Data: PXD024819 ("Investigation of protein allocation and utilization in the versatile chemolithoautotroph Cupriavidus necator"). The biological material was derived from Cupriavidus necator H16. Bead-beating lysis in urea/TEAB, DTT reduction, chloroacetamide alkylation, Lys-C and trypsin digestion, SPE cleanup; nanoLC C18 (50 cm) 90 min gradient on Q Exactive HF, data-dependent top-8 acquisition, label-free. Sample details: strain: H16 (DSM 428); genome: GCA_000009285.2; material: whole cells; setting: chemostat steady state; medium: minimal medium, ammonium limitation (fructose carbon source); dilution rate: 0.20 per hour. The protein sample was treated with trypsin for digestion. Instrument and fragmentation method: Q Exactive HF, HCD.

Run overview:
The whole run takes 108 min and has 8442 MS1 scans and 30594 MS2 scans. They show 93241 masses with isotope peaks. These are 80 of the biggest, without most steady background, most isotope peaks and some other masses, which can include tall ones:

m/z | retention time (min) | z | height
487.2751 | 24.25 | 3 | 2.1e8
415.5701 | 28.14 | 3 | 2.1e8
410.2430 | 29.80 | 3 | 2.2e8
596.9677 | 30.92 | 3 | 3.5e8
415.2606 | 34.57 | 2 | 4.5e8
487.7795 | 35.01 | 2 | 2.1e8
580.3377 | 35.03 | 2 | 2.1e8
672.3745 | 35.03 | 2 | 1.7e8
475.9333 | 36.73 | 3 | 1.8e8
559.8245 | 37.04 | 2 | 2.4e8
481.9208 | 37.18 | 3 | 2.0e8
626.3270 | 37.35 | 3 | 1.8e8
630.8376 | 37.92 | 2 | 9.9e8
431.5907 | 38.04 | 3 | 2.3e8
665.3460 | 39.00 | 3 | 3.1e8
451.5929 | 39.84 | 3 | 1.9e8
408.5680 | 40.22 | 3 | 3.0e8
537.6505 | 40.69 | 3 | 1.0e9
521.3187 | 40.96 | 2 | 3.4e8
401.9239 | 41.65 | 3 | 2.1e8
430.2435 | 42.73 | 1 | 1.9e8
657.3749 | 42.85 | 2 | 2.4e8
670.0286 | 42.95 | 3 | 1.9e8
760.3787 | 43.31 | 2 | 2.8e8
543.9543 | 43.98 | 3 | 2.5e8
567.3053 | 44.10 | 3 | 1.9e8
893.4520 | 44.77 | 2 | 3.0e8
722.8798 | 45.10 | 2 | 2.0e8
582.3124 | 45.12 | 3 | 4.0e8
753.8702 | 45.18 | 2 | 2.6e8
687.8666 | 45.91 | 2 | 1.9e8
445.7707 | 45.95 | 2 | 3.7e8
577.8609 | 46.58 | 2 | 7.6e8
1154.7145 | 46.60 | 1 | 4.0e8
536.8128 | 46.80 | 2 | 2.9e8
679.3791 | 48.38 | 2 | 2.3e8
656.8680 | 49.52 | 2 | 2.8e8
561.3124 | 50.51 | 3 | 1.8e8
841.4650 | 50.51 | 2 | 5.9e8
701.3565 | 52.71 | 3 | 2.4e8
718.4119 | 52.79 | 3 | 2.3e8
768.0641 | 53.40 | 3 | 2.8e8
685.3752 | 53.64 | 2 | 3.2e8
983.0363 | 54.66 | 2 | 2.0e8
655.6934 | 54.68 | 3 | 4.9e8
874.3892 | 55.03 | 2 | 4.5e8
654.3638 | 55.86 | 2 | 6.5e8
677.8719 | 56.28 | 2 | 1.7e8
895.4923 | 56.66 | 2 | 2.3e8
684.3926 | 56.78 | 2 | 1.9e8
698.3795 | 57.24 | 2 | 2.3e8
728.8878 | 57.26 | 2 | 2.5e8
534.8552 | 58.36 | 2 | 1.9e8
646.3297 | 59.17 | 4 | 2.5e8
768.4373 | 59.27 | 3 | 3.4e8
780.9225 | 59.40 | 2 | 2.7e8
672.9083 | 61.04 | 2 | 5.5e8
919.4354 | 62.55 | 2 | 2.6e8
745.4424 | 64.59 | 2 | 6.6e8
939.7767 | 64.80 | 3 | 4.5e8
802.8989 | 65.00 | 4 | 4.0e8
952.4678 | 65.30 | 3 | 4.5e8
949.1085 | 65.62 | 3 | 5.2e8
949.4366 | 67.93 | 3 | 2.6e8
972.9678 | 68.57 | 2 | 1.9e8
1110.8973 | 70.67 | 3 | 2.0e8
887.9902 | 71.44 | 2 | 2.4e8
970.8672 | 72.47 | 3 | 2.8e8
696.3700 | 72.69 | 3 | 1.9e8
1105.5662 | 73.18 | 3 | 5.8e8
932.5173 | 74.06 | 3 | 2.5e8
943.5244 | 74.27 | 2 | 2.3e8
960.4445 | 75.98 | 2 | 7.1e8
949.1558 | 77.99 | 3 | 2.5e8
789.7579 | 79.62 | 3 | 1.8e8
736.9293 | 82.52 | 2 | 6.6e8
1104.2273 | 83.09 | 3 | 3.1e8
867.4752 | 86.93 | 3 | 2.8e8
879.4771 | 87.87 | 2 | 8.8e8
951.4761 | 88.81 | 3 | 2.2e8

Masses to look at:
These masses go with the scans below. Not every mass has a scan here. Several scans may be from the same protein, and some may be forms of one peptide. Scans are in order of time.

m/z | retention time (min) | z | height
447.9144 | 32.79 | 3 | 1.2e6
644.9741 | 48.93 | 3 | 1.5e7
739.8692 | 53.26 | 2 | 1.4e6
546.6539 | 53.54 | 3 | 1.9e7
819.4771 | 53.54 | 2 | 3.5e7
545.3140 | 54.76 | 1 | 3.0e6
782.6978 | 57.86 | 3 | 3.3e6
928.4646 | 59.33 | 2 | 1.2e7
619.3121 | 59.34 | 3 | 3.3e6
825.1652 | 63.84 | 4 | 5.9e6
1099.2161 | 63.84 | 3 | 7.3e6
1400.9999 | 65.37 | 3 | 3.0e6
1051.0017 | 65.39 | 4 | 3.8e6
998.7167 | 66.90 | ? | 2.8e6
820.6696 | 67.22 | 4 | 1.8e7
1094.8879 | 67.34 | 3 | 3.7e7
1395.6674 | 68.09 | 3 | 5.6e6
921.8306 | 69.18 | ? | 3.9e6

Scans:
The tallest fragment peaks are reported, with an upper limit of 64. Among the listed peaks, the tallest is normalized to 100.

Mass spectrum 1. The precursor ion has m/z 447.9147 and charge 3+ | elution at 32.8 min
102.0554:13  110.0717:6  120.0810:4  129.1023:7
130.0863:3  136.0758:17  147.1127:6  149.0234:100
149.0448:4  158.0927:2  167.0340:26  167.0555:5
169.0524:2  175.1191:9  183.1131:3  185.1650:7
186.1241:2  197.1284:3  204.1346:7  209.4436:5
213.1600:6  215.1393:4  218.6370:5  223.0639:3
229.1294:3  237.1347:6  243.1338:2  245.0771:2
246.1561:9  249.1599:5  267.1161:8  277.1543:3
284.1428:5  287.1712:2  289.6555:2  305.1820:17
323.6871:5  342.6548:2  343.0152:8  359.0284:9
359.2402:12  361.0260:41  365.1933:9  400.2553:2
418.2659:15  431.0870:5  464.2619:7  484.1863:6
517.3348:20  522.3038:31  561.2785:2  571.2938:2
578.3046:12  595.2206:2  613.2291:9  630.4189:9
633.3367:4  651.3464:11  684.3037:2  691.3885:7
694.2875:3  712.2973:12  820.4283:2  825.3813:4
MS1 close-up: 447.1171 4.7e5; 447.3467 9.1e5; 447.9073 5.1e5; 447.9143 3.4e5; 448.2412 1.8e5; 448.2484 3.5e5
Interpretation: VHQVNLEYLAR, probability 99%
From: Aconitate hydratase (acnA, Q0K8F1)
Peak labels: 102.0554 = imm E | 110.0717 = imm H | 136.0758 = imm Y | 158.0927 = y1-NH3 | 175.1191 = y1 | 229.1294 = y2-NH3 | 237.1347 = b2 | 246.1561 = y2 | 289.6555 = b5(2+) | 359.2402 = y3 | 365.1933 = b3 | 464.2619 = b4 | 522.3038 = y4 | 561.2785 = b5-NH3 | 578.3046 = b5 | 633.3367 = y5-H2O | 651.3464 = y5 | 691.3885 = b6 | 820.4283 = b7

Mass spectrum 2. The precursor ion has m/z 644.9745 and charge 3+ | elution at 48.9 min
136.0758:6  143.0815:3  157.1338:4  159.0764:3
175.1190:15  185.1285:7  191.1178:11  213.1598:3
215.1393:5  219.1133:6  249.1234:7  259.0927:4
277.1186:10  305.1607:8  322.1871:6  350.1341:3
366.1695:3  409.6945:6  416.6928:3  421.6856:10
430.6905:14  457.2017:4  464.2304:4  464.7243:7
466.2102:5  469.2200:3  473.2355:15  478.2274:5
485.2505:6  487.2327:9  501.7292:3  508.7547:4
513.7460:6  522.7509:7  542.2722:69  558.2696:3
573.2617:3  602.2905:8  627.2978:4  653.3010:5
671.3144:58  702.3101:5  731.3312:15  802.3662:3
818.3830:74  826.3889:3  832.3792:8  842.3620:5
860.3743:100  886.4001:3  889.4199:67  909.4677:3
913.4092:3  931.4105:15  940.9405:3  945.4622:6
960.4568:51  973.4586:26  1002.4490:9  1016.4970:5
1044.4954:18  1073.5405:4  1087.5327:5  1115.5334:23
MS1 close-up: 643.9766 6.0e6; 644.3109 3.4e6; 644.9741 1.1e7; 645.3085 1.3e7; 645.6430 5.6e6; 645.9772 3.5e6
Interpretation: GTGRTEEEIAAFEGYFR, probability 99%
From: Aconitate hydratase (acnA, Q0K8F1)
Peak labels: 136.0758 = imm Y | 143.0815 = int. AA | 157.1338 = int. IA-CO | 159.0764 = b2 | 175.1190 = y1 | 185.1285 = int. IA | 191.1178 = int. AF-CO | 219.1133 = int. AF | 249.1234 = int. FE-CO | 259.0927 = int. EE | 277.1186 = int. FE | 305.1607 = y2-NH3 | 322.1871 = y2 | 350.1341 = int. EGY | 366.1695 = b7(2+) | 409.6945 = y6(2+) | 421.6856 = b8-H2O(2+) | 430.6905 = b8(2+) | 478.2274 = b9-H2O(2+) | 485.2505 = y3 | 487.2327 = b9(2+) | 513.7460 = b10-H2O(2+) | 522.7509 = b10(2+) | 542.2722 = y4 | 558.2696 = b11(2+) | 602.2905 = b6 | 653.3010 = y5-H2O | 671.3144 = y5 | 731.3312 = b7 | 818.3830 = y6 | 832.3792 = a8 | 842.3620 = b8-H2O | 860.3743 = b8 | 889.4199 = y7 | 945.4622 = a9 | 960.4568 = y8 | 973.4586 = b9 | 1016.4970 = a10 | 1044.4954 = b10 | 1073.5405 = y9 | 1087.5327 = a11 | 1115.5334 = b11

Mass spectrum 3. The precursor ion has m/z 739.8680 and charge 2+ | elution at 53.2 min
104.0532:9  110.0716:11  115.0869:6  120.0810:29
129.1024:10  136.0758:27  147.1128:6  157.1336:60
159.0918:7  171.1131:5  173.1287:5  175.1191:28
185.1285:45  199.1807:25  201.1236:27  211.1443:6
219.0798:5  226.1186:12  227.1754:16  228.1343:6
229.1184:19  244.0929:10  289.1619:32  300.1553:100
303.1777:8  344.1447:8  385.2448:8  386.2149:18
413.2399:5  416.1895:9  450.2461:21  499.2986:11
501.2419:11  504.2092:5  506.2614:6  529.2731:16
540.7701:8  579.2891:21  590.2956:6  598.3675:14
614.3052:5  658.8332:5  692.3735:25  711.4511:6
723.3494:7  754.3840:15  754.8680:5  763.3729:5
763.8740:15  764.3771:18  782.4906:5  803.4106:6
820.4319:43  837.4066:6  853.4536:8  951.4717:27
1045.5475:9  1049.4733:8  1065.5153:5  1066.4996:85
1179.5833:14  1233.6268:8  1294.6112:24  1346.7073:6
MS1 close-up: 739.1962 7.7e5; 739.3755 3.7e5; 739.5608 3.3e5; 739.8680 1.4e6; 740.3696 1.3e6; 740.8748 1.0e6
Interpretation: ALDLN[Deamidated]MQLEFQR, probability 99%
From: Aconitate hydratase (acnA, Q0K8F1)
Peak labels: 104.0532 = imm M | 120.0810 = imm F | 157.1336 = a2 | 175.1191 = y1 | 185.1285 = b2 | 201.1236 = int. LD-CO | 229.1184 = int. LD | 300.1553 = b3 | 303.1777 = y2 | 344.1447 = int. DLN[Deamidated] | 385.2448 = a4 | 413.2399 = b4 | 450.2461 = y3 | 579.2891 = y4 | 590.2956 = y9(2+) | 692.3735 = y5 | 803.4106 = y6-NH3 | 820.4319 = y6 | 951.4717 = y7 | 1049.4733 = y8-NH3 | 1066.4996 = y8 | 1179.5833 = y9 | 1294.6112 = y10

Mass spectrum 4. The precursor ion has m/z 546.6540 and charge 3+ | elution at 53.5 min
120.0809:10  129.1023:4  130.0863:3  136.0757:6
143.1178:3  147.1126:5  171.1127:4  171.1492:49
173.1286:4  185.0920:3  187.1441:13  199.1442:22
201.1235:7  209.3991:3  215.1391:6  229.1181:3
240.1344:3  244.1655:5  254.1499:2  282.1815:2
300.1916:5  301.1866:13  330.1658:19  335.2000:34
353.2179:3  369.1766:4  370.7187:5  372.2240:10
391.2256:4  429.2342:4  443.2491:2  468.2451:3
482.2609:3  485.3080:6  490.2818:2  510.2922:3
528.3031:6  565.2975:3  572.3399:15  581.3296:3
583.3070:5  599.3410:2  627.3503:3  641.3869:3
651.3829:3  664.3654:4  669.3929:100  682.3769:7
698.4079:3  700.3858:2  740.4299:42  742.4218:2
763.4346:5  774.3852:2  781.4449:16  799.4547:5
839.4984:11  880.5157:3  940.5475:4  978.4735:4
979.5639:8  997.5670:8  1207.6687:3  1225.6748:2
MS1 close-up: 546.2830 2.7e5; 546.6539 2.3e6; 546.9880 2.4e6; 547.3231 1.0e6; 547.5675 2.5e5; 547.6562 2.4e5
Interpretation: VVTLDLGTVAPSLAGPK, probability 99%
From: Aconitate hydratase (acnA, Q0K8F1)
Peak labels: 129.1023 = y1-H2O | 130.0863 = y1-NH3 | 143.1178 = int. LG-CO | 147.1126 = y1 | 171.1127 = int. LG | 171.1492 = a2 | 173.1286 = int. VT-CO | 185.0920 = int. PS | 187.1441 = int. TL-CO | 199.1442 = b2 | 201.1235 = int. VT | 215.1391 = int. TL | 229.1181 = int. LD | 244.1655 = y2 | 282.1815 = b3-H2O | 300.1916 = b3 | 301.1866 = y3 | 330.1658 = int. TLD | 335.2000 = y7(2+) | 370.7187 = y8(2+) | 372.2240 = y4 | 429.2342 = int. VTLD | 443.2491 = int. TLDL | 485.3080 = y5 | 490.2818 = y11-H2O(2+) | 510.2922 = b5-H2O | 528.3031 = b5 | 572.3399 = y6 | 641.3869 = b6 | 651.3829 = y7-H2O | 669.3929 = y7 | 698.4079 = b7 | 740.4299 = y8 | 781.4449 = b8-H2O | 799.4547 = b8 | 839.4984 = y9 | 880.5157 = b9-H2O | 940.5475 = y10 | 979.5639 = y11-H2O | 997.5670 = y11 | 1207.6687 = y13-H2O | 1225.6748 = y13

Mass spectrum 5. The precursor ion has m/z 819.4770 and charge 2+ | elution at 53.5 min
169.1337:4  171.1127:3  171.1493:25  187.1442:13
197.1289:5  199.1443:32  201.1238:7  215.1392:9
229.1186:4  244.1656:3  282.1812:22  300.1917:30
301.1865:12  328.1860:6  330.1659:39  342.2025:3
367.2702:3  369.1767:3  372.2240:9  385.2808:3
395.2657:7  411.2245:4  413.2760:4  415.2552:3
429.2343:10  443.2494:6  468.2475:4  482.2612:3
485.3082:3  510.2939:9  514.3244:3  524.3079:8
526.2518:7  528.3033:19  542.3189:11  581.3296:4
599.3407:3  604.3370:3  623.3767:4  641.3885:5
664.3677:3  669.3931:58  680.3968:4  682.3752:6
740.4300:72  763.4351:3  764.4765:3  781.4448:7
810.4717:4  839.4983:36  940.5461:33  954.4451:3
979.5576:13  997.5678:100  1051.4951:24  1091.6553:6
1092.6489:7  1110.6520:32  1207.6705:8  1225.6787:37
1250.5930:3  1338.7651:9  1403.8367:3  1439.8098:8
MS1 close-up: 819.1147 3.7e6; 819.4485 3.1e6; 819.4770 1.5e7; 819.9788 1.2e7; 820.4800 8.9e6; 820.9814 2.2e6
Same neutral mass as scan 4, at another charge and at about the same time. The peaks in common include scan 4's y4, y5, y7, y8, y9, y10, y11 and y13.
Interpretation: VVTLDLGTVAPSLAGPK, probability 99%
From: Aconitate hydratase (acnA, Q0K8F1)
Peak labels: 171.1127 = int. LG | 171.1493 = a2 | 187.1442 = int. TL-CO | 197.1289 = int. TL-H2O | 199.1443 = b2 | 201.1238 = int. VT | 215.1392 = int. TL | 229.1186 = int. LD | 244.1656 = y2 | 282.1812 = b3-H2O | 300.1917 = b3 | 301.1865 = y3 | 330.1659 = int. TLD | 342.2025 = int. LDL | 372.2240 = y4 | 385.2808 = a4 | 395.2657 = b4-H2O | 413.2760 = b4 | 429.2343 = int. VTLD | 443.2494 = int. TLDL | 485.3082 = y5 | 510.2939 = b5-H2O | 528.3033 = b5 | 604.3370 = y13-H2O(2+) | 623.3767 = b6-H2O | 641.3885 = b6 | 669.3931 = y7 | 680.3968 = b7-H2O | 740.4300 = y8 | 781.4448 = b8-H2O | 810.4717 = precursor-H2O(2+) | 839.4983 = y9 | 940.5461 = y10 | 979.5576 = y11-H2O | 997.5678 = y11 | 1092.6489 = y12-H2O | 1110.6520 = y12 | 1207.6705 = y13-H2O | 1225.6787 = y13 | 1338.7651 = y14 | 1439.8098 = y15

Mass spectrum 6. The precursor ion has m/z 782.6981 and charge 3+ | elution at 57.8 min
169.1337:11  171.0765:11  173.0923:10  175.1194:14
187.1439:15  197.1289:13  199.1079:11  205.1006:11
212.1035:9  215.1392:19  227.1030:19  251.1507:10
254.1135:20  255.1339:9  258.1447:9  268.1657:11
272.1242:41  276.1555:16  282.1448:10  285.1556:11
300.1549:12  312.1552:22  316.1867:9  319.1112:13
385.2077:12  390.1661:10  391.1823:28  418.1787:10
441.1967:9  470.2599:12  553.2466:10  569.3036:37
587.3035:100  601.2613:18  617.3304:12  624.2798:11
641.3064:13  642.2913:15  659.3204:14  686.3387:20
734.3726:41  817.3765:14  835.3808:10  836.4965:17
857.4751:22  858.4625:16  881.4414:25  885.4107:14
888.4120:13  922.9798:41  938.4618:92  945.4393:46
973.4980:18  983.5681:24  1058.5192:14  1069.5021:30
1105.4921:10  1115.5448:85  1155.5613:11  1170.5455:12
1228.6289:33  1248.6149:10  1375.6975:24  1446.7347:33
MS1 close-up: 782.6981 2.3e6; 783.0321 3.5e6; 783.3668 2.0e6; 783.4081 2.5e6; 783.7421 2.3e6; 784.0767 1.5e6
Interpretation: ATIGNMAPEYGATMGFFPVDEK, probability 99%
From: Aconitate hydratase (acnA, Q0K8F1)
Peak labels: 169.1337 = int. PV-CO | 173.0923 = b2 | 187.1439 = int. TI-CO | 197.1289 = int. PV | 199.1079 = int. PE-CO | 215.1392 = int. TI | 227.1030 = int. PE | 258.1447 = y2-H2O | 268.1657 = b3-H2O | 276.1555 = y2 | 285.1556 = int. IGN | 312.1552 = int. PVD | 390.1661 = int. PEY | 391.1823 = y3 | 441.1967 = int. PVDE | 587.3035 = y5 | 641.3064 = b7-H2O | 642.2913 = b7-NH3 | 659.3204 = b7 | 734.3726 = y6 | 835.3808 = y15-H2O(2+) | 881.4414 = y7 | 885.4107 = b9 | 938.4618 = y8 | 1069.5021 = y9 | 1105.4921 = b11 | 1170.5455 = y10

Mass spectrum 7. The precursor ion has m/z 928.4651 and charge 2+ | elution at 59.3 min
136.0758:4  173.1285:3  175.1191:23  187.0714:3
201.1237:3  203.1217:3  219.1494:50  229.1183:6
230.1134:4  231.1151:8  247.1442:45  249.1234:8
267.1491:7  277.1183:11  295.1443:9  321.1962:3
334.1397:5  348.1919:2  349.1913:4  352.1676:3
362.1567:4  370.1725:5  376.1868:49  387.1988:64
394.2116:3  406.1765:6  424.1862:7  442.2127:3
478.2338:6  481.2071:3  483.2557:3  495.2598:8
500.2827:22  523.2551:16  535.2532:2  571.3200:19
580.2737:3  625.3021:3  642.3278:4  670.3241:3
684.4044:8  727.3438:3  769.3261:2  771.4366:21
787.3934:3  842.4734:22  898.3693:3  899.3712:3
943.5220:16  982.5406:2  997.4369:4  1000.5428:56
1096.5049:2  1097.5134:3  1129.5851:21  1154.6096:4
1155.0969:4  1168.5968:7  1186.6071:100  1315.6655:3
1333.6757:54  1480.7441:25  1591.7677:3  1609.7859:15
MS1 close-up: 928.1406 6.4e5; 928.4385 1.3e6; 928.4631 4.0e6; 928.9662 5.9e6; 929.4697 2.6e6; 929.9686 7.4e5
Interpretation: FVEFFGEGTASLALPDR, probability 99%
From: Aconitate hydratase (acnA, Q0K8F1)
Peak labels: 173.1285 = int. SL-CO | 175.1191 = y1 | 187.0714 = int. GE | 201.1237 = int. SL | 219.1494 = a2 | 229.1183 = int. VE | 230.1134 = int. GTA | 247.1442 = b2 | 249.1234 = int. EF-CO | 267.1491 = int. FF-CO | 277.1183 = int. EF | 295.1443 = int. FF | 334.1397 = int. FGE | 348.1919 = a3 | 352.1676 = int. FFG | 370.1725 = y3-NH3 | 376.1868 = b3 | 387.1988 = y3 | 406.1765 = int. EFF-H2O | 424.1862 = int. EFF | 481.2071 = int. EFFG | 483.2557 = y4-NH3 | 495.2598 = a4 | 500.2827 = y4 | 523.2551 = b4 | 571.3200 = y5 | 642.3278 = a5 | 670.3241 = b5 | 684.4044 = y6 | 727.3438 = b6 | 771.4366 = y7 | 842.4734 = y8 | 943.5220 = y9 | 982.5406 = y10-H2O | 1000.5428 = y10 | 1129.5851 = y11 | 1168.5968 = y12-H2O | 1186.6071 = y12 | 1315.6655 = y13-H2O | 1333.6757 = y13 | 1480.7441 = y14 | 1591.7677 = y15-H2O | 1609.7859 = y15

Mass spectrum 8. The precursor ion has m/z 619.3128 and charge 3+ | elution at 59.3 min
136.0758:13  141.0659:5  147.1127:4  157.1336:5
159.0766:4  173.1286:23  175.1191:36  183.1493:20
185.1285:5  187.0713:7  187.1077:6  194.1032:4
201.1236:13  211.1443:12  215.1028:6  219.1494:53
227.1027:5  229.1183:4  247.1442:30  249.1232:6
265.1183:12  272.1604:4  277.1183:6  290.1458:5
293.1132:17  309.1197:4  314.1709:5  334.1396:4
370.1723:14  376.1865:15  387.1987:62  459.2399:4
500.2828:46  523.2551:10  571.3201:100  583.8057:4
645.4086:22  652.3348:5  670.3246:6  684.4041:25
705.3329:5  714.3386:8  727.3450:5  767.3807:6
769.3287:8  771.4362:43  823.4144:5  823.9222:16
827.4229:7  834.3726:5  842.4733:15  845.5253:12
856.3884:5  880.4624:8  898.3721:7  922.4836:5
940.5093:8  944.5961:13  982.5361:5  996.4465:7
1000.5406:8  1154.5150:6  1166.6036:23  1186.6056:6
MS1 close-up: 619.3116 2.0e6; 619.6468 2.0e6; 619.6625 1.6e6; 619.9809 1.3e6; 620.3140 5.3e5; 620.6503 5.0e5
Same neutral mass as scan 7, at another charge and at about the same time. Shared peaks include scan 7's y3, y4, y5, y6, y7, y8, y10 and y12.
Interpretation: FVEFFGEGTASLALPDR, probability 99%
From: Aconitate hydratase (acnA, Q0K8F1)
Peak labels: 141.0659 = int. GT-H2O | 157.1336 = int. LA-CO | 159.0766 = int. GT | 173.1286 = int. SL-CO | 175.1191 = y1 | 183.1493 = int. LP-CO | 185.1285 = int. LA | 187.0713 = int. GE | 194.1032 = y3(2+) | 201.1236 = int. SL | 211.1443 = int. LP | 219.1494 = a2 | 229.1183 = int. VE | 247.1442 = b2 | 249.1232 = int. EF-CO | 272.1604 = int. ASL | 277.1183 = int. EF | 290.1458 = y2 | 334.1396 = int. FGE | 370.1723 = y3-NH3 | 376.1865 = b3 | 387.1987 = y3 | 500.2828 = y4 | 523.2551 = b4 | 571.3201 = y5 | 670.3246 = b5 | 684.4041 = y6 | 727.3450 = b6 | 771.4362 = y7 | 842.4733 = y8 | 856.3884 = b7 | 982.5361 = y10-H2O | 996.4465 = b9-H2O | 1000.5406 = y10 | 1154.5150 = b11-H2O | 1186.6056 = y12

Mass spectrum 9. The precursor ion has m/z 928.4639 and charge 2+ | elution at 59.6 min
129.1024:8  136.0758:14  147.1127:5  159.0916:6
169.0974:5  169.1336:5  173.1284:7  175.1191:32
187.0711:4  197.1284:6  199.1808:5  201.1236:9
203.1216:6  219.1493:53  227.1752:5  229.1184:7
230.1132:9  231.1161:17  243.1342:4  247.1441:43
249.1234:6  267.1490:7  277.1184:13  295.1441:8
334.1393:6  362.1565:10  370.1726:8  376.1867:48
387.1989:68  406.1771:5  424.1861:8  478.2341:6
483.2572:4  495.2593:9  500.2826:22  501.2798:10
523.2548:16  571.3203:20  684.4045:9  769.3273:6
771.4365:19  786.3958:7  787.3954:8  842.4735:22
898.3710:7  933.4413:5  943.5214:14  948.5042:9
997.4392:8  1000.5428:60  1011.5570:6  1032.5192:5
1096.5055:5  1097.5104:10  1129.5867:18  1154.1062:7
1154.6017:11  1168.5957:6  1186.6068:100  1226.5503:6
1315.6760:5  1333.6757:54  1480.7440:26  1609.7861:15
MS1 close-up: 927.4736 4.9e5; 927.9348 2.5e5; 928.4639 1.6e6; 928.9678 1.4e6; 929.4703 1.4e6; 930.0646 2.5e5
Same precursor as scan 7 and at about the same time. The peaks in common include that scan's y8, y9, y10, y11, y12, y13, y14 and y15.
Interpretation: FVEFFGEGTASLALPDR, probability 99%
From: Aconitate hydratase (acnA, Q0K8F1)
Peak labels: 173.1284 = int. SL-CO | 175.1191 = y1 | 187.0711 = int. GE | 201.1236 = int. SL | 219.1493 = a2 | 229.1184 = int. VE | 230.1132 = int. GTA | 247.1441 = b2 | 249.1234 = int. EF-CO | 267.1490 = int. FF-CO | 277.1184 = int. EF | 295.1441 = int. FF | 334.1393 = int. FGE | 370.1726 = y3-NH3 | 376.1867 = b3 | 387.1989 = y3 | 406.1771 = int. EFF-H2O | 424.1861 = int. EFF | 483.2572 = y4-NH3 | 495.2593 = a4 | 500.2826 = y4 | 523.2548 = b4 | 571.3203 = y5 | 684.4045 = y6 | 771.4365 = y7 | 842.4735 = y8 | 943.5214 = y9 | 1000.5428 = y10 | 1129.5867 = y11 | 1168.5957 = y12-H2O | 1186.6068 = y12 | 1315.6760 = y13-H2O | 1333.6757 = y13 | 1480.7440 = y14 | 1609.7861 = y15

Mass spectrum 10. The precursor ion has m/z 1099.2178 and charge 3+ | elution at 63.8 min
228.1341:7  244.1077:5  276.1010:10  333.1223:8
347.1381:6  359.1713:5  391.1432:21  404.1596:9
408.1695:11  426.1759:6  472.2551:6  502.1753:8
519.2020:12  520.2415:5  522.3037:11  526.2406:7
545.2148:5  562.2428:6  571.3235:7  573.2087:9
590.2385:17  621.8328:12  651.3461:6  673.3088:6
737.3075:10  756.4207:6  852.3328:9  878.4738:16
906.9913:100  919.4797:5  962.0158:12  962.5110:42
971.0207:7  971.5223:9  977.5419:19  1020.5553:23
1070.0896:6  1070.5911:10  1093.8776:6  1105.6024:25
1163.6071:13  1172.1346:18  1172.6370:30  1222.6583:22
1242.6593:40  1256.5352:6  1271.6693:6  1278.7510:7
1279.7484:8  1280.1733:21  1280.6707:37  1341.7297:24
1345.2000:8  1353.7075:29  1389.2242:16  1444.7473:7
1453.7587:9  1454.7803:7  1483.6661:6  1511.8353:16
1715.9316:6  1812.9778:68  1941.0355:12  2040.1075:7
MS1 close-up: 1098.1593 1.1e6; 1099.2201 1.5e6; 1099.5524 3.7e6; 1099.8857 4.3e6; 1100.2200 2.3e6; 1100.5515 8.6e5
Interpretation: WGM[Oxidation]QAFDTFGVVQPGFGIVHQVNLEYLAR, probability 99%
From: Aconitate hydratase (acnA, Q0K8F1)
Peak labels: 228.1341 = int. VQ | 244.1077 = b2 | 276.1010 = int. M[Oxidation]Q | 333.1223 = int. GM[Oxidation]Q | 347.1381 = int. M[Oxidation]QA | 359.1713 = int. PGFG | 391.1432 = b3 | 404.1596 = int. GM[Oxidation]QA | 472.2551 = int. PGFGI | 502.1753 = b4-NH3 | 519.2020 = b4 | 520.2415 = int. NLEY | 522.3037 = y4 | 526.2406 = b5-CH4SO | 562.2428 = a5 | 571.3235 = int. PGFGIV | 573.2087 = b5-NH3 | 590.2385 = b5 | 621.8328 = y10(2+) | 651.3461 = y5 | 673.3088 = b6-CH4SO | 737.3075 = b6 | 756.4207 = y13(2+) | 852.3328 = b7 | 878.4738 = y7 | 906.9913 = y16(2+) | 962.0158 = y17-H2O(2+) | 962.5110 = y17-NH3(2+) | 971.0207 = y17(2+) | 971.5223 = y17(2+) 13C | 977.5419 = y8 | 1020.5553 = y18(2+) | 1070.0896 = y19(2+) | 1070.5911 = y19(2+) 13C | 1105.6024 = y9 | 1172.1346 = y21(2+) | 1172.6370 = y21(2+) 13C | 1222.6583 = y22(2+) | 1242.6593 = y10 | 1256.5352 = b11 | 1271.6693 = y23-NH3(2+) | 1280.1733 = y23(2+) | 1280.6707 = y23(2+) 13C | 1341.7297 = y11 | 1345.2000 = y24-NH3(2+) | 1353.7075 = y24(2+) | 1389.2242 = y25(2+) | 1444.7473 = y26-NH3(2+) | 1483.6661 = b13 | 1511.8353 = y13 | 1715.9316 = y15 | 1812.9778 = y16 | 1941.0355 = y17 | 2040.1075 = y18

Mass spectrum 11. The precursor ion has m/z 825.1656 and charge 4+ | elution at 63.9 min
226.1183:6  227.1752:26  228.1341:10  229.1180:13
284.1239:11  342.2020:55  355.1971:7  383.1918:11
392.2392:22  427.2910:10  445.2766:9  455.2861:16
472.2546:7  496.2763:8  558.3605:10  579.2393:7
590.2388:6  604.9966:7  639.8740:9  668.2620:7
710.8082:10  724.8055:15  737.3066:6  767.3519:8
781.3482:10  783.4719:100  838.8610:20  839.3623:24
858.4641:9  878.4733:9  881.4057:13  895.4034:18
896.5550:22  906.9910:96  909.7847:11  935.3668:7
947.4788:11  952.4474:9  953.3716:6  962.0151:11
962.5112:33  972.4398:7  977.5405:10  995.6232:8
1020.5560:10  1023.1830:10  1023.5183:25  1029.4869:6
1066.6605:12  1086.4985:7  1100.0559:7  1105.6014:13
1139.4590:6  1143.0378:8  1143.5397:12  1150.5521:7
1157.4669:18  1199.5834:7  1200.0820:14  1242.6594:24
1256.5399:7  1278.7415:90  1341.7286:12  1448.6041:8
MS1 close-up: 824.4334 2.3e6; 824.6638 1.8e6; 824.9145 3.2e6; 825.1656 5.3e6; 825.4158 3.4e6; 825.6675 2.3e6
Interpretation: WGM[Oxidation]QAFDTFGVVQPGFGIVHQVNLEYLAR picked at isotope +2, probability 90%
From: Aconitate hydratase (acnA, Q0K8F1)
Peak labels: 472.2546 = int. PGFGI | 590.2388 = b5 | 604.9966 = y16(3+) | 737.3066 = b6 | 858.4641 = y15(2+) | 878.4733 = y7 | 906.9910 = y16(2+) | 935.3668 = b8-H2O | 962.0151 = y17-H2O(2+) | 962.5112 = y17-NH3(2+) | 977.5405 = y8 | 1020.5560 = y18(2+) | 1105.6014 = y9 | 1139.4590 = b10-H2O | 1157.4669 = b10 | 1242.6594 = y10 | 1256.5399 = b11 | 1341.7286 = y11

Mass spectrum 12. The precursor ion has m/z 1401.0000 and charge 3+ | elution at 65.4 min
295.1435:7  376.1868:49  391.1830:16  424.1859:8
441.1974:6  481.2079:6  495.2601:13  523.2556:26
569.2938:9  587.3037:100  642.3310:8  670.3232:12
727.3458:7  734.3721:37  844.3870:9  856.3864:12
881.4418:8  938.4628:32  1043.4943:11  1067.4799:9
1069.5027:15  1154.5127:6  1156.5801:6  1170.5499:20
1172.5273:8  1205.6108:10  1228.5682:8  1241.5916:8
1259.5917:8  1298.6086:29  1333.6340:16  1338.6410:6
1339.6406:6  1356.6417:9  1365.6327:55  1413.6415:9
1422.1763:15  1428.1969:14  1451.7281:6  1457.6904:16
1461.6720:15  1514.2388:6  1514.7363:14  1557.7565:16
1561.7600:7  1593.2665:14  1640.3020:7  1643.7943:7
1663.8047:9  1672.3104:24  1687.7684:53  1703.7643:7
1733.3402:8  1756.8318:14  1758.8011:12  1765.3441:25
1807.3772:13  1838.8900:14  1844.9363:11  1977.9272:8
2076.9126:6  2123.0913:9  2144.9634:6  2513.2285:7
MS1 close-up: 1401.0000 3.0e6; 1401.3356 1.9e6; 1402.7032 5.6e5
Interpretation: FVEFFGEGTASLALPDRATIGNM[Oxidation]APEYGATMGFFPVDEK picked at isotope +2, probability 99%
From: Aconitate hydratase (acnA, Q0K8F1)
Peak labels: 295.1435 = int. FF | 376.1868 = b3 | 391.1830 = y3 | 424.1859 = int. EFF | 441.1974 = int. PVDE | 481.2079 = int. EFFG | 495.2601 = a4 | 523.2556 = b4 | 569.2938 = y5-H2O | 587.3037 = y5 | 642.3310 = a5 | 670.3232 = b5 | 727.3458 = b6 | 734.3721 = y6 | 844.3870 = y15(2+) | 856.3864 = b7 | 881.4418 = y7 | 938.4628 = y8 | 1067.4799 = b10-H2O | 1069.5027 = y9 | 1154.5127 = b11-H2O | 1170.5499 = y10 | 1172.5273 = b11 | 1241.5916 = y11 | 1259.5917 = y23(2+) | 1298.6086 = y12 | 1333.6340 = y25-CH4SO(2+) | 1338.6410 = b13-H2O | 1339.6406 = b13-H2O 13C | 1356.6417 = b13 | 1365.6327 = y25(2+) | 1422.1763 = y26(2+) | 1451.7281 = b14-H2O | 1457.6904 = y27(2+) | 1461.6720 = y13 | 1514.2388 = y28(2+) | 1514.7363 = y28(2+) 13C | 1557.7565 = y29(2+) | 1593.2665 = y30(2+) | 1640.3020 = y32-CH4SO(2+) | 1643.7943 = y31(2+) | 1663.8047 = b16-H2O | 1672.3104 = y32(2+) | 1687.7684 = y15 | 1733.3402 = y34-CH4SO(2+) | 1756.8318 = y34-NH3(2+) | 1758.8011 = y16 | 1765.3441 = y34(2+) | 2076.9126 = y19 | 2123.0913 = b20

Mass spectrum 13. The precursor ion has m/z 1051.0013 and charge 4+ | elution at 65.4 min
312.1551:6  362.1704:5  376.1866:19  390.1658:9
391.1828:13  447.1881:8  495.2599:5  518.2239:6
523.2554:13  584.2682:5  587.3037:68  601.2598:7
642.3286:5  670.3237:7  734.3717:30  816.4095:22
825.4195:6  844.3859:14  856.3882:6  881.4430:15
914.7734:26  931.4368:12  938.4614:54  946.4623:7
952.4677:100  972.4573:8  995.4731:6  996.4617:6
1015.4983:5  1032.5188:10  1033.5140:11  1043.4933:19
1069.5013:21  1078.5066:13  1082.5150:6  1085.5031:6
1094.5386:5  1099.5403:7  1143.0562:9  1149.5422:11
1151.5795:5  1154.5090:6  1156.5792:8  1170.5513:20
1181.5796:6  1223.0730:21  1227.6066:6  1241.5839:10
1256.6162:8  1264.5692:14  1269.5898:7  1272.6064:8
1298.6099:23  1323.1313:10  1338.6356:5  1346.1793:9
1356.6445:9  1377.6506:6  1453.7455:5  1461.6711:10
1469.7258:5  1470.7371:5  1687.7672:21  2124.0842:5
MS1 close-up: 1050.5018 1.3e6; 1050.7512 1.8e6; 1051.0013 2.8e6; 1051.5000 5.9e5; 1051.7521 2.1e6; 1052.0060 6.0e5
Interpretation: FVEFFGEGTASLALPDRATIGNM[Oxidation]APEYGATMGFFPVDEK picked at isotope +2, probability 90%
From: Aconitate hydratase (acnA, Q0K8F1)
Peak labels: 312.1551 = int. PVD | 376.1866 = b3 | 390.1658 = int. PEY | 391.1828 = y3 | 447.1881 = int. PEYG | 495.2599 = a4 | 518.2239 = int. PEYGA | 523.2554 = b4 | 587.3037 = y5 | 642.3286 = a5 | 670.3237 = b5 | 734.3717 = y6 | 844.3859 = y15(2+) | 856.3882 = b7 | 881.4430 = y7 | 938.4614 = y8 | 946.4623 = b18-NH3(2+) | 1069.5013 = y9 | 1085.5031 = b10 | 1154.5090 = b11-H2O | 1170.5513 = y10 | 1241.5839 = y11 | 1256.6162 = b24(2+) | 1298.6099 = y12 | 1338.6356 = b13-H2O | 1356.6445 = b13 | 1461.6711 = y13 | 1469.7258 = b14 | 1470.7371 = b14 13C | 1687.7672 = y15

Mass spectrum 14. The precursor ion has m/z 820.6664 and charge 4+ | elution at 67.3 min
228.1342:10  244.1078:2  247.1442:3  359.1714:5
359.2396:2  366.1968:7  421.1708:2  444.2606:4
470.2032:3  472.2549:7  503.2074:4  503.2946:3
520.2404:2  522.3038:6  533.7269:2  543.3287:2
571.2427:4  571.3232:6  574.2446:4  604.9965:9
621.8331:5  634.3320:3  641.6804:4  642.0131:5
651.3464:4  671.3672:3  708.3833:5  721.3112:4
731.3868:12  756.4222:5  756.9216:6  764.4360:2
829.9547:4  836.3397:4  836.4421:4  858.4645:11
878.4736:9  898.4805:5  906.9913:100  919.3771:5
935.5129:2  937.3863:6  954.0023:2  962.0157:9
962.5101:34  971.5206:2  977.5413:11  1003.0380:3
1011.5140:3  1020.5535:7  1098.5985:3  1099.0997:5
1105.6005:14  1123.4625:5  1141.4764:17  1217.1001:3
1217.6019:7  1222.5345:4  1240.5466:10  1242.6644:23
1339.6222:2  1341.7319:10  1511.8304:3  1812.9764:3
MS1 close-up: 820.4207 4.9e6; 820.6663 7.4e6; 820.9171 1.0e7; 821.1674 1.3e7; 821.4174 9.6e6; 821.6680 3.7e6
Compared with scan 10, the neutral mass is about 16.00 Da lighter. The peaks in common include that scan's y10, y10(2+), y11, y13, y13(2+), y16, y16(2+) and y18(2+). Moved by the same mass: scan 10's b4 to 503.2074, b5 to 574.2446, b6 to 721.3112, b7 to 836.3397, b11 to 1240.5466.
Interpretation: WGMQAFDTFGVVQPGFGIVHQVNLEYLAR, probability 99%
From: Aconitate hydratase (acnA, Q0K8F1)
Peak labels: 228.1342 = int. VQ | 244.1078 = b2 | 359.1714 = int. PGFG | 359.2396 = y3 | 421.1708 = int. DTFG | 472.2549 = int. PGFGI | 503.2074 = b4 | 520.2404 = int. NLEY | 522.3038 = y4 | 571.3232 = int. PGFGIV | 574.2446 = b5 | 604.9965 = y16(3+) | 621.8331 = y10(2+) | 651.3464 = y5 | 671.3672 = y11(2+) | 721.3112 = b6 | 756.4222 = y13(2+) | 756.9216 = y13(2+) 13C | 764.4360 = y6 | 829.9547 = y14(2+) | 836.3397 = b7 | 858.4645 = y15(2+) | 878.4736 = y7 | 898.4805 = y16-NH3(2+) | 906.9913 = y16(2+) | 919.3771 = b8-H2O | 937.3863 = b8 | 962.0157 = y17-H2O(2+) | 962.5101 = y17-NH3(2+) | 977.5413 = y8 | 1020.5535 = y18(2+) | 1098.5985 = y20(2+) | 1099.0997 = y20(2+) 13C | 1105.6005 = y9 | 1123.4625 = b10-H2O | 1141.4764 = b10 | 1222.5345 = b11-H2O | 1240.5466 = b11 | 1242.6644 = y10 | 1339.6222 = b12 | 1341.7319 = y11 | 1511.8304 = y13 | 1812.9764 = y16

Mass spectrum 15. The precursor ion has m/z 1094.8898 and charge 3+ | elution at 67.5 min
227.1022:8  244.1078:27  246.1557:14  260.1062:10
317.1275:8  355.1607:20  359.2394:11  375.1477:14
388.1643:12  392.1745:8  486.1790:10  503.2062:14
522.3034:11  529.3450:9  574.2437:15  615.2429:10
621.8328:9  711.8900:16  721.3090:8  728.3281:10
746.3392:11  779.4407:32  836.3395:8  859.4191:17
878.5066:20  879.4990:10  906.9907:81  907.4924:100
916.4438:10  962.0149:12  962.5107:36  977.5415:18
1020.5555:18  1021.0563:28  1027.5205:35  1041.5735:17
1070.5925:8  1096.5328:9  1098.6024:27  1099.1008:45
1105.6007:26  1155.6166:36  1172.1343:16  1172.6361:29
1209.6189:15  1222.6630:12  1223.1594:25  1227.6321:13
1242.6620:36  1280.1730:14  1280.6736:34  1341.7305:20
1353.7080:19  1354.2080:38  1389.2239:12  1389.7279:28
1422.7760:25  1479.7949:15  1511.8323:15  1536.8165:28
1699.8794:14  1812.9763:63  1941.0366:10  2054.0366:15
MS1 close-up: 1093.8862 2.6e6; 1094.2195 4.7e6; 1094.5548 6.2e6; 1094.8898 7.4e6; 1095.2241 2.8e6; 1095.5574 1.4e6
Interpretation: WGMQAFDTFGVVQPGFGIVHQVNLEYLAR picked at isotope +3, probability 99%
From: Aconitate hydratase (acnA, Q0K8F1)
Peak labels: 244.1078 = b2 | 246.1557 = y2 | 260.1062 = int. MQ | 317.1275 = int. GMQ | 359.2394 = y3 | 375.1477 = b3 | 388.1643 = int. GMQA | 486.1790 = b4-NH3 | 503.2062 = b4 | 522.3034 = y4 | 574.2437 = b5 | 621.8328 = y10(2+) | 721.3090 = b6 | 836.3395 = b7 | 906.9907 = y16(2+) | 907.4924 = y16(2+) 13C | 962.0149 = y17-H2O(2+) | 962.5107 = y17-NH3(2+) | 977.5415 = y8 | 1020.5555 = y18(2+) | 1021.0563 = y18(2+) 13C | 1098.6024 = y20(2+) | 1099.1008 = y20(2+) 13C | 1105.6007 = y9 | 1172.1343 = y21(2+) | 1172.6361 = y21(2+) 13C | 1222.6630 = y22(2+) | 1223.1594 = y22(2+) 13C | 1242.6620 = y10 | 1280.1730 = y23(2+) | 1280.6736 = y23(2+) 13C | 1341.7305 = y11 | 1353.7080 = y24(2+) | 1354.2080 = y24(2+) 13C | 1389.2239 = y25(2+) | 1389.7279 = y25(2+) 13C | 1511.8323 = y13 | 1812.9763 = y16 | 1941.0366 = y17

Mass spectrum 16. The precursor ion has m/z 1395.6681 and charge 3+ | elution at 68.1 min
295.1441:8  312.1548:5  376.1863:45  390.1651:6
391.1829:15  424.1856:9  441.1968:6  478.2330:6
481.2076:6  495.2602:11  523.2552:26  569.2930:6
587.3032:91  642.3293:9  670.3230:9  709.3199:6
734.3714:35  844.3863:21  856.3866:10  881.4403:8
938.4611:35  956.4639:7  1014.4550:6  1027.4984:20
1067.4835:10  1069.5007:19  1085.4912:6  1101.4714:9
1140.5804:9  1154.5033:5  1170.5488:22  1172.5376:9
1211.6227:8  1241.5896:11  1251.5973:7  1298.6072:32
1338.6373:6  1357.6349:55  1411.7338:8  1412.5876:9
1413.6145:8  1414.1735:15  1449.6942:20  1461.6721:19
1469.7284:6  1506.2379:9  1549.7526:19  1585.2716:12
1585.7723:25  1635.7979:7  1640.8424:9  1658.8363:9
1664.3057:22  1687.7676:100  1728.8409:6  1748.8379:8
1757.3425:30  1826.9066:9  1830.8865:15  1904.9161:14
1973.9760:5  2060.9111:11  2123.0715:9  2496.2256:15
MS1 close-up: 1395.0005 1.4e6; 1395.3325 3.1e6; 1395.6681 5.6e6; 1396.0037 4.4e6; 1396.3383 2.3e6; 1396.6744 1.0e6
Interpretation: FVEFFGEGTASLALPDRATIGNMAPEYGATMGFFPVDEK picked at isotope +2, probability 99%
From: Aconitate hydratase (acnA, Q0K8F1)
Peak labels: 295.1441 = int. FF | 312.1548 = int. PVD | 376.1863 = b3 | 390.1651 = int. PEY | 391.1829 = y3 | 424.1856 = int. EFF | 441.1968 = int. PVDE | 481.2076 = int. EFFG | 495.2602 = a4 | 523.2552 = b4 | 569.2930 = y5-H2O | 587.3032 = y5 | 642.3293 = a5 | 670.3230 = b5 | 734.3714 = y6 | 844.3863 = y15(2+) | 856.3866 = b7 | 881.4403 = y7 | 938.4611 = y8 | 1014.4550 = b9 | 1067.4835 = b10-H2O | 1069.5007 = y9 | 1085.4912 = b10 | 1170.5488 = y10 | 1241.5896 = y11 | 1251.5973 = y23(2+) | 1298.6072 = y12 | 1338.6373 = b13-H2O | 1357.6349 = y25(2+) | 1414.1735 = y26(2+) | 1449.6942 = y27(2+) | 1461.6721 = y13 | 1469.7284 = b14 | 1506.2379 = y28(2+) | 1549.7526 = y29(2+) | 1585.2716 = y30(2+) | 1585.7723 = y30(2+) 13C | 1635.7979 = y31(2+) | 1664.3057 = y32(2+) | 1687.7676 = y15 | 1728.8409 = y33(2+) | 1748.8379 = y34-NH3(2+) | 1757.3425 = y34(2+) | 1830.8865 = y35(2+) | 2060.9111 = y19 | 2123.0715 = b20 | 2496.2256 = b24

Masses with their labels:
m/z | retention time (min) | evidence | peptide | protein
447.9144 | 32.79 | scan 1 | VHQVNLEYLAR | acnA
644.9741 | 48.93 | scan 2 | GTGRTEEEIAAFEGYFR | acnA
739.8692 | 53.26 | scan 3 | ALDLN[Deamidated]MQLEFQR | acnA
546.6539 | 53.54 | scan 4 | VVTLDLGTVAPSLAGPK | acnA
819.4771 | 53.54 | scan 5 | VVTLDLGTVAPSLAGPK | acnA
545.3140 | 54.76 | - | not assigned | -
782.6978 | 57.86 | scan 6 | ATIGNMAPEYGATMGFFPVDEK | acnA
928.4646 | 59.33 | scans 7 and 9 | FVEFFGEGTASLALPDR | acnA
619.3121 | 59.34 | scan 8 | FVEFFGEGTASLALPDR | acnA
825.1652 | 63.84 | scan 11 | WGM[Oxidation]QAFDTFGVVQPGFGIVHQVNLEYLAR picked at isotope +2 | acnA
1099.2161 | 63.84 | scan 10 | WGM[Oxidation]QAFDTFGVVQPGFGIVHQVNLEYLAR | acnA
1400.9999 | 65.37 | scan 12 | FVEFFGEGTASLALPDRATIGNM[Oxidation]APEYGATMGFFPVDEK picked at isotope +2 | acnA
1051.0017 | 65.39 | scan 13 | FVEFFGEGTASLALPDRATIGNM[Oxidation]APEYGATMGFFPVDEK picked at isotope +2 | acnA
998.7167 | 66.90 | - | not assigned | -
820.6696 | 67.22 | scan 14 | WGMQAFDTFGVVQPGFGIVHQVNLEYLAR | acnA
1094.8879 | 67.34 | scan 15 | WGMQAFDTFGVVQPGFGIVHQVNLEYLAR picked at isotope +3 | acnA
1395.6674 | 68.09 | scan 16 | FVEFFGEGTASLALPDRATIGNMAPEYGATMGFFPVDEK picked at isotope +2 | acnA
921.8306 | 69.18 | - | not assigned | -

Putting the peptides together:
- Scans 1, 2, 3, 4, 5, 6, 7, 8, 9, 10, 11, 12, 13, 14, 15 and 16: 8 peptides of Aconitate hydratase (acnA, Q0K8F1). These scans cover residues 142-153, 163-191, 281-319, 326-342 and 360-376 of its 901 residues.